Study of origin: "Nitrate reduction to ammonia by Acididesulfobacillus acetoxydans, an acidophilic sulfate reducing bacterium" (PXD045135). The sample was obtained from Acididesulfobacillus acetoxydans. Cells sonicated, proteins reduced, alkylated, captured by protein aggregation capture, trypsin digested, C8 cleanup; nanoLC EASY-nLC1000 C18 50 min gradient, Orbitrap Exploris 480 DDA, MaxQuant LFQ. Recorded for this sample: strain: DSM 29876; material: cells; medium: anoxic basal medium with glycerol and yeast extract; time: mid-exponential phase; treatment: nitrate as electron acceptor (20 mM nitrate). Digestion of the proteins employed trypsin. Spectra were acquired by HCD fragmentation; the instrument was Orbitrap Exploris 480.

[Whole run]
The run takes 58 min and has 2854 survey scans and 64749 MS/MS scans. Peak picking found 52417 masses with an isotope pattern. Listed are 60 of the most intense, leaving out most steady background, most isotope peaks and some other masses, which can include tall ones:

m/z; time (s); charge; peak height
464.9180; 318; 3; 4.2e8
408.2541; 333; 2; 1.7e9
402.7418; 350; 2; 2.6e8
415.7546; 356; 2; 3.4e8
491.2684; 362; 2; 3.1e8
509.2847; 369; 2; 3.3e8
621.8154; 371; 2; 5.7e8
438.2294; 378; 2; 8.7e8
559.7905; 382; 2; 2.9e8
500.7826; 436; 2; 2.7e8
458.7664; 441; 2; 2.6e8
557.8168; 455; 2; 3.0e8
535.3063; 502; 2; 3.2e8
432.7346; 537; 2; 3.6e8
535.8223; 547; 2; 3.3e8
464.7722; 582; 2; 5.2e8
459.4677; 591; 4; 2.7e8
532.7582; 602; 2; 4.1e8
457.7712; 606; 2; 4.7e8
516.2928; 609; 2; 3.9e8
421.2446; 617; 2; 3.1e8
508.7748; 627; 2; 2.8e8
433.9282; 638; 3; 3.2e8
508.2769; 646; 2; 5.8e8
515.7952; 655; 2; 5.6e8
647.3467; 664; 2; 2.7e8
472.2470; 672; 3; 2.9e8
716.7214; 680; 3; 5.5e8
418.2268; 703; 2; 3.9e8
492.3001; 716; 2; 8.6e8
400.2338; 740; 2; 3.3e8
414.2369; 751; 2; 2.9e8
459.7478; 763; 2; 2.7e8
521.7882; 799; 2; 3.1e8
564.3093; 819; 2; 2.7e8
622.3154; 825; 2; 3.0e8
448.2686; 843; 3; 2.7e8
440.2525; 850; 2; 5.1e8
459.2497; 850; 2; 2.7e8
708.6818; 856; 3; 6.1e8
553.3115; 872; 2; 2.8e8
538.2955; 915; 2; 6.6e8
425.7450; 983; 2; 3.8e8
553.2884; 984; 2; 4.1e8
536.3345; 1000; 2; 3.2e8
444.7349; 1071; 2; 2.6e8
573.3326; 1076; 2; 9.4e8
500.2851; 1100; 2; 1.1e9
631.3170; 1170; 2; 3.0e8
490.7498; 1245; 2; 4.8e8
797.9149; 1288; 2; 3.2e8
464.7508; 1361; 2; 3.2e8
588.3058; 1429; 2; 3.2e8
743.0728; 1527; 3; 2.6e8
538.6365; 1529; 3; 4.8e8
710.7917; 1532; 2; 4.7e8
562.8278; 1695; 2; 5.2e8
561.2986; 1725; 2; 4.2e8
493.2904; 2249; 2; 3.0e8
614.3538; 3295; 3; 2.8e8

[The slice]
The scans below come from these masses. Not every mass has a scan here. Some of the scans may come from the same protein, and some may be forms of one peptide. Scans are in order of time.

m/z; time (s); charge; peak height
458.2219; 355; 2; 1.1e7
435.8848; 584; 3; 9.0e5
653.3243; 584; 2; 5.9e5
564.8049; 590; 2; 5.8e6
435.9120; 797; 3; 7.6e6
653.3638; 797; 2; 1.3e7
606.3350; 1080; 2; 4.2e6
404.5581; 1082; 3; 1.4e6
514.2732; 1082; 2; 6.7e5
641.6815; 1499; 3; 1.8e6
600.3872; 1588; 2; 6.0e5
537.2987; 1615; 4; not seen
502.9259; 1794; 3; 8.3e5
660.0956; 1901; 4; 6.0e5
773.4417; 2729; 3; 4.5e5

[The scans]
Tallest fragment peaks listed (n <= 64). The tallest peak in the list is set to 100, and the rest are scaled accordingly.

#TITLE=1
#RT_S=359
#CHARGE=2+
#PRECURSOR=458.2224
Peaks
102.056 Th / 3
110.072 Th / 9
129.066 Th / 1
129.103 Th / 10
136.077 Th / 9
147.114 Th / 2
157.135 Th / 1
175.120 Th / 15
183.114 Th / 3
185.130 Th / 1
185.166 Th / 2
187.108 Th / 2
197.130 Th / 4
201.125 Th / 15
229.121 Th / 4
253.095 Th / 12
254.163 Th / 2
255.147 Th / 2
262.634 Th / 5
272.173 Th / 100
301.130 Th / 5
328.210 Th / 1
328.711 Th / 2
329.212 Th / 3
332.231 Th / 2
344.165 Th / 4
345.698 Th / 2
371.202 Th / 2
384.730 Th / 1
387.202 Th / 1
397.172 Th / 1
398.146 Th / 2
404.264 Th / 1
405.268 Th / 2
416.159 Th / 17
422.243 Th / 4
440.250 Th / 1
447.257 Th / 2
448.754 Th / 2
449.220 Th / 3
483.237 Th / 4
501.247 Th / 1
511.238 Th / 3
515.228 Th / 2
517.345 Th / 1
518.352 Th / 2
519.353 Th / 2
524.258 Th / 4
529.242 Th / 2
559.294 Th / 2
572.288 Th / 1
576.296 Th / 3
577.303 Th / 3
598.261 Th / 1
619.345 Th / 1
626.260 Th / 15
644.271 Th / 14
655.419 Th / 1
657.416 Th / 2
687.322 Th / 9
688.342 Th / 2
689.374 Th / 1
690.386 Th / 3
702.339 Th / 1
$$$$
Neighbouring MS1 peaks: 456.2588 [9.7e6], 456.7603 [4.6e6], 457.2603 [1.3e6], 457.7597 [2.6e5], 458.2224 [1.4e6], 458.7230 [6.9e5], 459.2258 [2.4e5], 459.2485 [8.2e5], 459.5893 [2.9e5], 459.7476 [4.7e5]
Shortlist:
1) EVYHDPR - 95%
What each peak is: 102.056 [a1], 110.072 [imm. H], 136.077 [imm. Y], 175.120 [y1], 201.125 [a2], 229.121 [b2], 253.095 [int HD], 254.163 [y2-H2O], 255.147 [y2-NH3], 262.634 [y4++], 272.173 [y2], 301.130 [int YH], 344.165 [y5++], 387.202 [y3], 416.159 [int YHD], 449.220 [prec-H2O++], 501.247 [a4], 511.238 [b4-H2O], 515.228 [int VYHD], 524.258 [y4], 529.242 [b4], 626.260 [b5-H2O], 644.271 [b5], 687.322 [y5]

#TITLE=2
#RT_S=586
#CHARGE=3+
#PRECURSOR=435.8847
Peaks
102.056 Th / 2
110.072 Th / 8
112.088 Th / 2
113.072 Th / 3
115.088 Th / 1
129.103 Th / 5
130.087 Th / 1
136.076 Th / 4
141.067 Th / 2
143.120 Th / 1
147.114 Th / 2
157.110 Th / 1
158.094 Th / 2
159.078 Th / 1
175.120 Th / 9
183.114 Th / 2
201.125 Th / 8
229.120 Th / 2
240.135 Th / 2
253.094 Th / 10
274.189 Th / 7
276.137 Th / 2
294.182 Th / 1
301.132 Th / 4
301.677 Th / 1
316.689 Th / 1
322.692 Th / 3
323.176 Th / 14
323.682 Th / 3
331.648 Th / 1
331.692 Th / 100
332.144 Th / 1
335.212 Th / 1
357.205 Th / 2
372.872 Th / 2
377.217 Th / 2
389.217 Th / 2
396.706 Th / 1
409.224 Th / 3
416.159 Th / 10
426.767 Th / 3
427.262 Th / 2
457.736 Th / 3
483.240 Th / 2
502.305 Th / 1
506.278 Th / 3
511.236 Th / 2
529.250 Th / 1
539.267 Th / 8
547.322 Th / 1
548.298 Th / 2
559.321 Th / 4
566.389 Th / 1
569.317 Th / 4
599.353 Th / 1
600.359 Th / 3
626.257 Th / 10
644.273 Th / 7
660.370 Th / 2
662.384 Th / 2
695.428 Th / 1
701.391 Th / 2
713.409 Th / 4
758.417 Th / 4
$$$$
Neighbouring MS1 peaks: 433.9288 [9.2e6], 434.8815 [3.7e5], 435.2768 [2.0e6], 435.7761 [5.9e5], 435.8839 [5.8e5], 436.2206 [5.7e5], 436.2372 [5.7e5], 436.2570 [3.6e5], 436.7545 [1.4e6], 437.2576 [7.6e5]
Against scan 1, the neutral mass is about 390.20 Da heavier. Recurring here: that scan's b2, b4, b5 and y1. Shifted by that mass, divided by the ion's charge: scan 1's y2 to 662.384 (y5 here), y4++ to 457.736 (y7++ here), y5++ to 539.267 (y8++ here).
Shortlist:
1) EVYHDPRFSR - 99%
What each peak is: 102.056 [a1], 110.072 [imm. H], 112.088 [imm. R-NH3], 136.076 [imm. Y], 157.110 [y1-H2O], 158.094 [y1-NH3], 175.120 [y1], 201.125 [a2], 229.120 [b2], 253.094 [int HD], 301.132 [int YH], 322.692 [y5-H2O++], 323.176 [y5-NH3++], 331.692 [y5++], 409.224 [y3], 416.159 [int YHD], 457.736 [y7++], 511.236 [b4-H2O], 529.250 [b4], 539.267 [y8++], 547.322 [y4-H2O], 548.298 [y4-NH3], 626.257 [b5-H2O], 644.273 [b5], 662.384 [y5]

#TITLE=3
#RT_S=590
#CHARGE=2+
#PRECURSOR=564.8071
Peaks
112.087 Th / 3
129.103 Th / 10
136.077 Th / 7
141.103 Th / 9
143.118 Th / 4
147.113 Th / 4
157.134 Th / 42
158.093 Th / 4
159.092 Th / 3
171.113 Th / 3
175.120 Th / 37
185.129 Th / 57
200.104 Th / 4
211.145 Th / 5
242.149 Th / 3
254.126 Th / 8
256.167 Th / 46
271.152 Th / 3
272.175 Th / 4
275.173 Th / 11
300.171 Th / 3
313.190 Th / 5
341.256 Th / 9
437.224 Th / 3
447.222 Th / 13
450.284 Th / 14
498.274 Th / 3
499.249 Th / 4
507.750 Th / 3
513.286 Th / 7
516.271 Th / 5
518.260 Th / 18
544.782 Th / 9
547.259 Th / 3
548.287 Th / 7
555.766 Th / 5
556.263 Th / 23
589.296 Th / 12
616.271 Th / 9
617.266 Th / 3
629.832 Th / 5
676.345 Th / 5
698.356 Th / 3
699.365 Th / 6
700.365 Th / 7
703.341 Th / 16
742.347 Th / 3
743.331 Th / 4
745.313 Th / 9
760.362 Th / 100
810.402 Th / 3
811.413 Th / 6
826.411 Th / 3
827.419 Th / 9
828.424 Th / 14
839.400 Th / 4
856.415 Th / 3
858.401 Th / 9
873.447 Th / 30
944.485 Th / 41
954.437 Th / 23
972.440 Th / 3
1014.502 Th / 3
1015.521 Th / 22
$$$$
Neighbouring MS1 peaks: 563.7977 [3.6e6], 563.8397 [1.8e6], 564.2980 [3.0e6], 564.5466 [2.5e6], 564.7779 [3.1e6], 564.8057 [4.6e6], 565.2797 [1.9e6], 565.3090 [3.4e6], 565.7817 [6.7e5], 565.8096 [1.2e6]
Shortlist:
1) IAAIGNAAGDGAK - 99%
What each peak is: 129.103 [y1-H2O], 143.118 [int IG-CO], 147.113 [y1], 157.134 [a2], 171.113 [int IG], 185.129 [b2], 200.104 [int AAG], 242.149 [int AIG], 256.167 [b3], 275.173 [y3], 313.190 [int AAIG], 437.224 [y10++], 447.222 [y5], 518.260 [y6], 589.296 [y7], 703.341 [y8], 742.347 [y9-H2O], 743.331 [y9-NH3], 760.362 [y9], 856.415 [y10-NH3], 873.447 [y10], 944.485 [y11], 1015.521 [y12]
Likely also present: NRIEYYDR [z=2] - 175.120 [y1], 271.152 [b2], 616.271 [y4], 676.345 [b5], 858.401 [y6], 954.437 [b7], 1014.502 [y7]

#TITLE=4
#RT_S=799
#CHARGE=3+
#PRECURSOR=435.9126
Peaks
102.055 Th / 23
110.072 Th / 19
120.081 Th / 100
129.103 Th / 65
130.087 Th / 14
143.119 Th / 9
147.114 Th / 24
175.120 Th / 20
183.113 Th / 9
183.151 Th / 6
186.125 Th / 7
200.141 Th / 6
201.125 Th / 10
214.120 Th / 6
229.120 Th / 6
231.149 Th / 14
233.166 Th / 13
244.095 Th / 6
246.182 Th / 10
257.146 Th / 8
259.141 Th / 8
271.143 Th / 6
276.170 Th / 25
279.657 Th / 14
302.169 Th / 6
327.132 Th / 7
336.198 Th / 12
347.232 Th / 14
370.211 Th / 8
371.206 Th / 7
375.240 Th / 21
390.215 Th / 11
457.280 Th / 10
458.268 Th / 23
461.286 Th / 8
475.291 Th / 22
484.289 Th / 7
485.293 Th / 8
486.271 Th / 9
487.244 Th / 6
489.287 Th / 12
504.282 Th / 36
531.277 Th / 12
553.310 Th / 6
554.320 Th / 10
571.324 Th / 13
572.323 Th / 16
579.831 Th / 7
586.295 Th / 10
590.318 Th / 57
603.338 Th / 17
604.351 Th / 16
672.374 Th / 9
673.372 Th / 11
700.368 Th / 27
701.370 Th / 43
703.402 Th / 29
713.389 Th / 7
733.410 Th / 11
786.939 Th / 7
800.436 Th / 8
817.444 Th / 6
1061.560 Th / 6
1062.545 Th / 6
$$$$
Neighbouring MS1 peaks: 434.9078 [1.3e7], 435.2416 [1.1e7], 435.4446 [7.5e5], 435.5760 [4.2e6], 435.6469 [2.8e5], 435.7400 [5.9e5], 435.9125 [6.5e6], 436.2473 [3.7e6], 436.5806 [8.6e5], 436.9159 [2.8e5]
Shortlist:
1) FKNVNLDQTVK - 99%
What each peak is: 120.081 [imm. F], 129.103 [y1-H2O], 130.087 [y1-NH3], 147.114 [y1], 183.113 [int TV-H2O], 186.125 [int NV-CO], 201.125 [int TV], 214.120 [int NV], 229.120 [int LD], 244.095 [int DQ], 246.182 [y2], 259.141 [b2-NH3], 276.170 [b2], 302.169 [b5++], 347.232 [y3], 390.215 [b3], 457.280 [y4-H2O], 458.268 [y4-NH3], 461.286 [a4], 475.291 [y4], 489.287 [b4], 571.324 [y10-NH3++], 579.831 [y10++], 586.295 [b5-NH3], 590.318 [y5], 703.402 [y6], 817.444 [y7]
Likely also present: VRDLSEVEVTR [z=3] - 175.120 [y1], 371.206 [b3], 375.240 [y3], 484.289 [b4], 504.282 [y4], 700.368 [b6]

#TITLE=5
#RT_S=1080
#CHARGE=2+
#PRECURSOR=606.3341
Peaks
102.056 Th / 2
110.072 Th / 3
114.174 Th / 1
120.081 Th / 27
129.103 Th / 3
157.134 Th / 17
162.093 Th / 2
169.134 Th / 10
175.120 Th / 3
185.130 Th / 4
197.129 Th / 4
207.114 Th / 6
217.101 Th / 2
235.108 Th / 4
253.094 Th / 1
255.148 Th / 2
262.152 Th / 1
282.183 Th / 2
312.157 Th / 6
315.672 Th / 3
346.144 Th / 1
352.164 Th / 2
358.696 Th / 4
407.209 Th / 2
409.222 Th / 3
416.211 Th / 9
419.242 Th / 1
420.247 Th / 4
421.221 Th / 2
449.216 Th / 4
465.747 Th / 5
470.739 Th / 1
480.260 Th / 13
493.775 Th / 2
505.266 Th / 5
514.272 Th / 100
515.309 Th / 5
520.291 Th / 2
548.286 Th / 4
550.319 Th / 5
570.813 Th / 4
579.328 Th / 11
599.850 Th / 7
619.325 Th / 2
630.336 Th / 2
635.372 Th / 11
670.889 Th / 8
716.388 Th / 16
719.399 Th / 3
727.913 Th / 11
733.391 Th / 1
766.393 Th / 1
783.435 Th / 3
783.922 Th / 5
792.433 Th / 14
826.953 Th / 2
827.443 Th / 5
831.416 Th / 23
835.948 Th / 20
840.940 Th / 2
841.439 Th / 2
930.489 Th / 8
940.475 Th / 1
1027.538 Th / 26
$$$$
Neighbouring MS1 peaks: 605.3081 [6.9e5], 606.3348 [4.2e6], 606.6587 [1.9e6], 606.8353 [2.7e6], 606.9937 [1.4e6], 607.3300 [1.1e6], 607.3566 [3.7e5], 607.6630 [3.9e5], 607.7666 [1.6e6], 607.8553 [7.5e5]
Shortlist:
1) ALPVDHVAFSR - 99%
What each peak is: 110.072 [imm. H], 120.081 [imm. F], 157.134 [a2], 169.134 [int PV-CO], 175.120 [y1], 185.130 [b2], 197.129 [int PV], 207.114 [int FS-CO], 235.108 [int FS], 253.094 [int DH], 262.152 [y2], 282.183 [b3], 312.157 [int PVD], 352.164 [int VDH], 358.696 [y6++], 407.209 [y7-H2O++], 409.222 [y3], 416.211 [y7++], 449.216 [int PVDH], 465.747 [y8++], 480.260 [y4], 505.266 [y9-H2O++], 514.272 [y9++], 548.286 [int PVDHV], 570.813 [y10++], 579.328 [y5], 619.325 [int PVDHVA], 716.388 [y6], 831.416 [y7], 930.489 [y8], 1027.538 [y9]

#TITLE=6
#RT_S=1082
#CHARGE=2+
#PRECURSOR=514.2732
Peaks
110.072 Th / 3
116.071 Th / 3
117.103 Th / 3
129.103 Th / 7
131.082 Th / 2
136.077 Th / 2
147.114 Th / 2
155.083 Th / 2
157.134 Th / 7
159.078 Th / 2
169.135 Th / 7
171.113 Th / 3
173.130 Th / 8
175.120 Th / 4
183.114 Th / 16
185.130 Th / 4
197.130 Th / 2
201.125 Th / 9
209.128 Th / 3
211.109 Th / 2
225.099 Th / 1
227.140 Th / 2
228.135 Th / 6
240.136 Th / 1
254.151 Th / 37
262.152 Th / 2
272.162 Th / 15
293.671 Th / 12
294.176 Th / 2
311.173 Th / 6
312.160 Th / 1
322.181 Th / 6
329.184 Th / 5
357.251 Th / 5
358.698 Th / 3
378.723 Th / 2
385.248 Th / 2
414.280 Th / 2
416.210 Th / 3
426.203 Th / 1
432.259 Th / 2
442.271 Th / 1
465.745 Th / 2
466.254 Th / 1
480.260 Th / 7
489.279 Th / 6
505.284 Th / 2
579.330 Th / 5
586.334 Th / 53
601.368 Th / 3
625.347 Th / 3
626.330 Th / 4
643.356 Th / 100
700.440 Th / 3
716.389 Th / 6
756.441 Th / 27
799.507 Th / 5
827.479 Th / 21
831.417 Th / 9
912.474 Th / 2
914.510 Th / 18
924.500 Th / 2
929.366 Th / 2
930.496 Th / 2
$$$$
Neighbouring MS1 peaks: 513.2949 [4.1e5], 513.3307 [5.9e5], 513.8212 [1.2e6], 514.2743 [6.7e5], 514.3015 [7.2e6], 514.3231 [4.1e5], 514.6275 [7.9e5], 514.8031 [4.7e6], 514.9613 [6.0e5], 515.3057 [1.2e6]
Relative to scan 5, this peptide measures about 184.12 Da lighter. The peaks in common include that scan's y2, y4, y5, y6, y6++, y7, y7++ and y8++.
Shortlist:
1) PVDHVAFSR - 90%
What each peak is: 110.072 [imm. H], 169.135 [a2], 175.120 [y1], 197.130 [b2], 262.152 [y2], 312.160 [b3], 358.698 [y6++], 416.210 [y7++], 465.745 [y8++], 480.260 [y4], 579.330 [y5], 716.389 [y6], 831.417 [y7], 912.474 [y8-H2O]

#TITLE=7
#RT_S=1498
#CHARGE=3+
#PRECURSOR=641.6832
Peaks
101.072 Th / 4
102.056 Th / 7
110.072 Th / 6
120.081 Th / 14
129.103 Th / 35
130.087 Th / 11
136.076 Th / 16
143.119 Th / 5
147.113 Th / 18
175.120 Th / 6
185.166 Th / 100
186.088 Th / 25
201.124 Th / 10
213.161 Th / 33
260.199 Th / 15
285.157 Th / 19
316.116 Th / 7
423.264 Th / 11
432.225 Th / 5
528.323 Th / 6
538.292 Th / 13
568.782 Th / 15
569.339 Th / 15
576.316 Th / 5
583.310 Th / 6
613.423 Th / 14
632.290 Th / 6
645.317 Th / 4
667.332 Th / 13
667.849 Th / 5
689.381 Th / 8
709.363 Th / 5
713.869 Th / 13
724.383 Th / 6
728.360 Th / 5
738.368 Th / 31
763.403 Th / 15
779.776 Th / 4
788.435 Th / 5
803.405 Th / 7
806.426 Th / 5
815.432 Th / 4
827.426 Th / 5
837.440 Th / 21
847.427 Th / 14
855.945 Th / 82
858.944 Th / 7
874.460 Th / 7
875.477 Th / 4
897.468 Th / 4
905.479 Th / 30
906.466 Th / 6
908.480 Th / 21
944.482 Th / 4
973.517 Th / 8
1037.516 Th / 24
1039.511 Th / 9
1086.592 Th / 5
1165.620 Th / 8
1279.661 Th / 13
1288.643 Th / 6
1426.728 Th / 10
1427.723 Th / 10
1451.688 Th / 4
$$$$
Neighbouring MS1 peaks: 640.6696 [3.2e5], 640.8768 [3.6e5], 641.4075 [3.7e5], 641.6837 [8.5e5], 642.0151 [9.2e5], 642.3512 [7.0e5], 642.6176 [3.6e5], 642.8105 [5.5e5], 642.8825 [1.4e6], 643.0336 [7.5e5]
Shortlist:
1) IVGQVFNKEAVAEDYIK - 99%
What each peak is: 101.072 [imm. Q], 102.056 [imm. E], 120.081 [imm. F], 129.103 [y1-H2O], 130.087 [y1-NH3], 136.076 [imm. Y], 147.113 [y1], 185.166 [a2], 186.088 [int GQ], 213.161 [b2], 260.199 [y2], 285.157 [int VGQ], 316.116 [int AED], 423.264 [y3], 432.225 [int GQVF], 538.292 [y4], 583.310 [y10++], 667.332 [y5], 713.869 [y12++], 738.368 [y6], 763.403 [y13++], 827.426 [y14++], 837.440 [y7], 847.427 [y15-NH3++], 855.945 [y15++], 905.479 [y16++], 908.480 [y8], 1037.516 [y9], 1086.592 [b10], 1165.620 [y10], 1279.661 [y11], 1426.728 [y12], 1427.723 [y12 iso1]

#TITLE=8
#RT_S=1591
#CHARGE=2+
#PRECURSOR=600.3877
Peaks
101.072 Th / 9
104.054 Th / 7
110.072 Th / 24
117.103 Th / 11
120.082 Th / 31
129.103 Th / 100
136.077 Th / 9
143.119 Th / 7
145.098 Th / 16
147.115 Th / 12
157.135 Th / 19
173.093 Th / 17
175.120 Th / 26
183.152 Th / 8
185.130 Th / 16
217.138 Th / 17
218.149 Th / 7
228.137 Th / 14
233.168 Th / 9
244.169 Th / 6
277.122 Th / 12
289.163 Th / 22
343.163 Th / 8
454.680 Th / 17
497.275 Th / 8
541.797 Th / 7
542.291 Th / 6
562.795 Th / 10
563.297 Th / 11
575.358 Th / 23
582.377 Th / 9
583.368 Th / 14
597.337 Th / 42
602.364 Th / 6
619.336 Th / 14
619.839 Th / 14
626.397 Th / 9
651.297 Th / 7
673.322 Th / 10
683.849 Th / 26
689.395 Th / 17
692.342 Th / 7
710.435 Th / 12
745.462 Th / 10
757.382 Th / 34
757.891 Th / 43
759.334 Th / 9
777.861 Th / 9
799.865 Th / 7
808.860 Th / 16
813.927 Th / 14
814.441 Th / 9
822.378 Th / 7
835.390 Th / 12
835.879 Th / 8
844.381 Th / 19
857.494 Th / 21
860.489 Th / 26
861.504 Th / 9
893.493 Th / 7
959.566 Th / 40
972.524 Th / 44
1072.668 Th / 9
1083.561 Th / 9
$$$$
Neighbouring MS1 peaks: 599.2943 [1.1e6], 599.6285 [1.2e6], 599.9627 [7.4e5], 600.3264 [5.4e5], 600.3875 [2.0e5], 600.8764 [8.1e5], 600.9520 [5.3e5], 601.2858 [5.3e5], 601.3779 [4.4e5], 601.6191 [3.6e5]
Shortlist:
1) KIVNGLPLFAK - 90%
What each peak is: 120.082 [imm. F], 129.103 [y1-H2O], 147.115 [y1], 218.149 [y2], 575.358 [y5], 745.462 [y7]

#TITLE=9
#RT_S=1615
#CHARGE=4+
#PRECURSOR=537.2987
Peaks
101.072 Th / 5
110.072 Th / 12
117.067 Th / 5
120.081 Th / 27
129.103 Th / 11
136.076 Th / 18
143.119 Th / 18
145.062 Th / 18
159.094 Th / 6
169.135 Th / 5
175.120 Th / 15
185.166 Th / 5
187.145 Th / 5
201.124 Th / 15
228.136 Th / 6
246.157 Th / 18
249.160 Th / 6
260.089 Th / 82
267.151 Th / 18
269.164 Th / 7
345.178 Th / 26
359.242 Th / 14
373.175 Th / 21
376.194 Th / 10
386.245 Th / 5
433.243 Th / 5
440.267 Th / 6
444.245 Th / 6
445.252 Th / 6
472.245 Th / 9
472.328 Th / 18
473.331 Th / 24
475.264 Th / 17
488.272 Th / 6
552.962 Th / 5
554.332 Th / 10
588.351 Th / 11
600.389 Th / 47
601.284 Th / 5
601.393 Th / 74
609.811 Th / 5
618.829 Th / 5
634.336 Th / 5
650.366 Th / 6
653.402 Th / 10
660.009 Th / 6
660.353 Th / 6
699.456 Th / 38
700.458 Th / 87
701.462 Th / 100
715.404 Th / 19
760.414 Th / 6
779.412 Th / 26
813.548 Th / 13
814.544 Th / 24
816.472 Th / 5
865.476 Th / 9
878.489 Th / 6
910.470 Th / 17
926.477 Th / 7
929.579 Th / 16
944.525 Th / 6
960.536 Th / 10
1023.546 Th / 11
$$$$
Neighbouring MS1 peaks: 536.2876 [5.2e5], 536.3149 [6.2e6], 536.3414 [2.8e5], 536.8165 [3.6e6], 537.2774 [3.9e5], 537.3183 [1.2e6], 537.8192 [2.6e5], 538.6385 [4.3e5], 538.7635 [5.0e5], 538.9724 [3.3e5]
Shortlist:
1) KSGIPAVYLSWTQPEDVKK - 90%
What each peak is: 101.072 [imm. Q], 129.103 [y1-H2O], 136.076 [imm. Y], 159.094 [imm. W], 386.245 [b4], 444.245 [y11+++], 554.332 [b6], 653.402 [b7], 715.404 [y6], 816.472 [b8], 944.525 [y8]
Likely also present: SGDIVQILAR [z=2] - 145.062 [b2], 175.120 [y1], 246.157 [y2], 260.089 [b3], 359.242 [y3], 373.175 [b4], 472.245 [b5], 472.328 [y4], 600.389 [y5], 699.456 [y6]

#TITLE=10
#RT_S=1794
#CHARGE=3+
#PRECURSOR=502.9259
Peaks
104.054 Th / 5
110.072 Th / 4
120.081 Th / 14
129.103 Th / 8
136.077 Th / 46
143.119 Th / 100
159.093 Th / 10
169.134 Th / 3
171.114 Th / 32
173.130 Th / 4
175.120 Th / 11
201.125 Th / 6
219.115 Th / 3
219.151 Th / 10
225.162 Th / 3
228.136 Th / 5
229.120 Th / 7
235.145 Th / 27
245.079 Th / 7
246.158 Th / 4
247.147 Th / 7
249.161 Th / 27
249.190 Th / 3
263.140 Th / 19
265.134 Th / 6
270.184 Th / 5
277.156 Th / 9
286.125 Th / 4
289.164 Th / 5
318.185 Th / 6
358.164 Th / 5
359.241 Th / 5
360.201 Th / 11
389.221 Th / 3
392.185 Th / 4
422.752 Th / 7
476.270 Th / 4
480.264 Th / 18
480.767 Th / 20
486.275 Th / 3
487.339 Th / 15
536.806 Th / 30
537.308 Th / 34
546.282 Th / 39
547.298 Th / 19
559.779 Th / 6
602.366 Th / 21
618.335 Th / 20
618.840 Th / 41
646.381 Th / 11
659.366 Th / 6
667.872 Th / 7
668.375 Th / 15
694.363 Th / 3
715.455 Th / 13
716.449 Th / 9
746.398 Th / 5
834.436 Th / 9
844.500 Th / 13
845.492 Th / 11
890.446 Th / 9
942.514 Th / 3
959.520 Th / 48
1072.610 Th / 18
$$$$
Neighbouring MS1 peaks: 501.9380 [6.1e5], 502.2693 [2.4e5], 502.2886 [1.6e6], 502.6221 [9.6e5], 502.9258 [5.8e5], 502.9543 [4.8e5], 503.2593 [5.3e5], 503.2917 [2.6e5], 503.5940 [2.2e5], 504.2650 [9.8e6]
Shortlist:
1) VFAAPMGSSIWANR - 99%
What each peak is: 104.054 [imm. M], 120.081 [imm. F], 159.093 [imm. W], 175.120 [y1], 219.151 [a2], 247.147 [b2], 265.134 [y4-NH3++], 289.164 [y2], 318.185 [b3], 360.201 [y3], 389.221 [b4], 486.275 [b5], 546.282 [y4], 559.779 [y10++], 659.366 [y5], 746.398 [y6], 890.446 [y8]
Likely also present: GIVYIDEIDKIAR [z=3] - 171.114 [b2], 246.158 [y2], 270.184 [b3], 359.241 [y3], 487.339 [y4], 602.366 [y5], 715.455 [y6], 844.500 [y7], 959.520 [y8], 1072.610 [y9]

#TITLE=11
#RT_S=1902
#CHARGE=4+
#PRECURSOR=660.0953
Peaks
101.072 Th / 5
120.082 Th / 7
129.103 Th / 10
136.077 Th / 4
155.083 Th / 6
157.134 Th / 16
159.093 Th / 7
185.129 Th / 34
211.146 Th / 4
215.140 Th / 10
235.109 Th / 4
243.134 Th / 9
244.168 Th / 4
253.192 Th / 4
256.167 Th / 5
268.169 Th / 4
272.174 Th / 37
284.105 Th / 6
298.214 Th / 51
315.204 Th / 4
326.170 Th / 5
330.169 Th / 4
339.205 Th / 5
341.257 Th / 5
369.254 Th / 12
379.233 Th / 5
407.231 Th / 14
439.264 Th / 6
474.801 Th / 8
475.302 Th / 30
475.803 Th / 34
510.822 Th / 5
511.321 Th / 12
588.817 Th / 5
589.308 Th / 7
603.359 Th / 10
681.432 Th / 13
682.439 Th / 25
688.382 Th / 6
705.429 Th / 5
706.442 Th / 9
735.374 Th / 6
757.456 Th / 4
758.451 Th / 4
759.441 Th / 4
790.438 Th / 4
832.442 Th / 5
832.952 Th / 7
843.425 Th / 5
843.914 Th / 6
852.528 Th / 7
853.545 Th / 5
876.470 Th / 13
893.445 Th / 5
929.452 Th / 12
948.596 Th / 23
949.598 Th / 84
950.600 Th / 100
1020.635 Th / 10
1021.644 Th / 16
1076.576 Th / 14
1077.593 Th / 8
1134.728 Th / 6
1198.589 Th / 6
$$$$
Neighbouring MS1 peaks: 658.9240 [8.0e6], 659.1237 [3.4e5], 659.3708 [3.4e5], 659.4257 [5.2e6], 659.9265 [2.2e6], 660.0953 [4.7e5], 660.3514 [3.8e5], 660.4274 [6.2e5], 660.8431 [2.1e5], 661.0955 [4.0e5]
Shortlist:
1) WNPDILIVTDPTEVKEVYHDPR picked at isotope +1 - 25%
2) none of these - 75%
What each peak is: 136.077 [imm. Y], 159.093 [imm. W], 272.174 [y2], 284.105 [b2-NH3], 735.374 [y12++], 843.425 [y14++]

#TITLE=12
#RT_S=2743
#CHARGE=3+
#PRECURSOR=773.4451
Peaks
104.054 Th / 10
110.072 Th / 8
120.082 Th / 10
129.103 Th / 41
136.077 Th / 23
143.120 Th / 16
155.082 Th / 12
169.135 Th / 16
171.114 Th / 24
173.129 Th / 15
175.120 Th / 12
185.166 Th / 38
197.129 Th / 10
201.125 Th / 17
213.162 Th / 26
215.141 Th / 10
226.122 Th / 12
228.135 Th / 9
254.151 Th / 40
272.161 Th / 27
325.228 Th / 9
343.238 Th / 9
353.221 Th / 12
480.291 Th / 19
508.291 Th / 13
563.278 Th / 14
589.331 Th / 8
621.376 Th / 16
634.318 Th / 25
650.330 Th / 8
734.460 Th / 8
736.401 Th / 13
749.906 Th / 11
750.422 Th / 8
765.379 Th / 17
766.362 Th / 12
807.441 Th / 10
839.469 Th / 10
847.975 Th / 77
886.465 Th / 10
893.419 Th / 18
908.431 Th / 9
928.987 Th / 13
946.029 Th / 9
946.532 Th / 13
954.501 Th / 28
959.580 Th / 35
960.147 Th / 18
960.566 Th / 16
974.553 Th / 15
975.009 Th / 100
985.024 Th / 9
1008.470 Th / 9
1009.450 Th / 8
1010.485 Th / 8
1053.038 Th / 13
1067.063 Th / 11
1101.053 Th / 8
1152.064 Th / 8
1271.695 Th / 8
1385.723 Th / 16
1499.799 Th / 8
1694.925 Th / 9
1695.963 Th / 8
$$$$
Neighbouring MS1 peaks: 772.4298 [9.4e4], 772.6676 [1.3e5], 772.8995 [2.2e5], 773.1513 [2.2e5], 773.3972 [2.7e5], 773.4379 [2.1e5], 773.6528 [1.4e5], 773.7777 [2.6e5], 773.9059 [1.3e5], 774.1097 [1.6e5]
Shortlist:
1) VATVGPVPVLNGFIFAFGEQKK - 90%
What each peak is: 120.082 [imm. F], 129.103 [y1-H2O], 143.120 [a2], 171.114 [b2], 254.151 [b3-H2O], 272.161 [b3], 353.221 [b4-H2O], 589.331 [y5], 736.401 [y6], 749.906 [y13++], 807.441 [y7], 839.469 [y15-NH3++], 847.975 [y15++], 946.029 [y17++], 946.532 [y17++ iso1], 954.501 [y8], 974.553 [y18++], 1271.695 [y11], 1385.723 [y12], 1694.925 [y15]

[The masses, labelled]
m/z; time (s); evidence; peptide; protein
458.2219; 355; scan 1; EVYHDPR; ABC transporter periplasmic binding domain protein (A0A8S0XV21)
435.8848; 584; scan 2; EVYHDPRFSR; ABC transporter periplasmic binding domain protein (A0A8S0XV21)
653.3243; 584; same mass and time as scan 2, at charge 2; EVYHDPRFSR; ABC transporter periplasmic binding domain protein (A0A8S0XV21)
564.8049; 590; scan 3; IAAIGNAAGDGAK; 2Fe-2S ferredoxin-type iron-sulfur binding domain protein (A0A8S0X4H8)
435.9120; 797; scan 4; FKNVNLDQTVK; ABC transporter periplasmic binding domain protein (A0A8S0XV21)
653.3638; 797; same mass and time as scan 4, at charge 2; FKNVNLDQTVK; ABC transporter periplasmic binding domain protein (A0A8S0XV21)
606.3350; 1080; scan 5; ALPVDHVAFSR; 2Fe-2S ferredoxin-type iron-sulfur binding domain protein (A0A8S0X4H8)
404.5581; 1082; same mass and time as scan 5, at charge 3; ALPVDHVAFSR; 2Fe-2S ferredoxin-type iron-sulfur binding domain protein (A0A8S0X4H8)
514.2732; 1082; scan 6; PVDHVAFSR; 2Fe-2S ferredoxin-type iron-sulfur binding domain protein (A0A8S0X4H8)
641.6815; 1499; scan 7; IVGQVFNKEAVAEDYIK; ABC transporter periplasmic binding domain protein (A0A8S0XV21)
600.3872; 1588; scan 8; KIVNGLPLFAK; ABC transporter periplasmic binding domain protein (A0A8S0XV21)
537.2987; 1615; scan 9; KSGIPAVYLSWTQPEDVKK; ABC transporter periplasmic binding domain protein (A0A8S0XV21)
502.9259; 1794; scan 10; VFAAPMGSSIWANR; ABC transporter periplasmic binding domain protein (A0A8S0XV21)
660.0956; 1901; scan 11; WNPDILIVTDPTEVKEVYHDPR picked at isotope +1 (only a guess); ABC transporter periplasmic binding domain protein (A0A8S0XV21), if the peptide is right
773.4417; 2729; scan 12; VATVGPVPVLNGFIFAFGEQKK; ABC transporter periplasmic binding domain protein (A0A8S0XV21)

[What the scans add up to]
- Scans 1, 2, 4, 7, 8, 9, 10 and 12: 8 peptides of ABC transporter periplasmic binding domain protein (DEACI_0593, A0A8S0XV21). These scans cover residues 58-89, 142-160, 164-180, 266-275, 284-297 and 317-327 of its 352 residues. Scan 11 may belong here too.
- Scans 3, 5 and 6: 3 peptides of 2Fe-2S ferredoxin-type iron-sulfur binding domain protein (DEACI_1433, A0A8S0X4H8). These scans cover residues 144-154 and 556-568 of its 608 residues.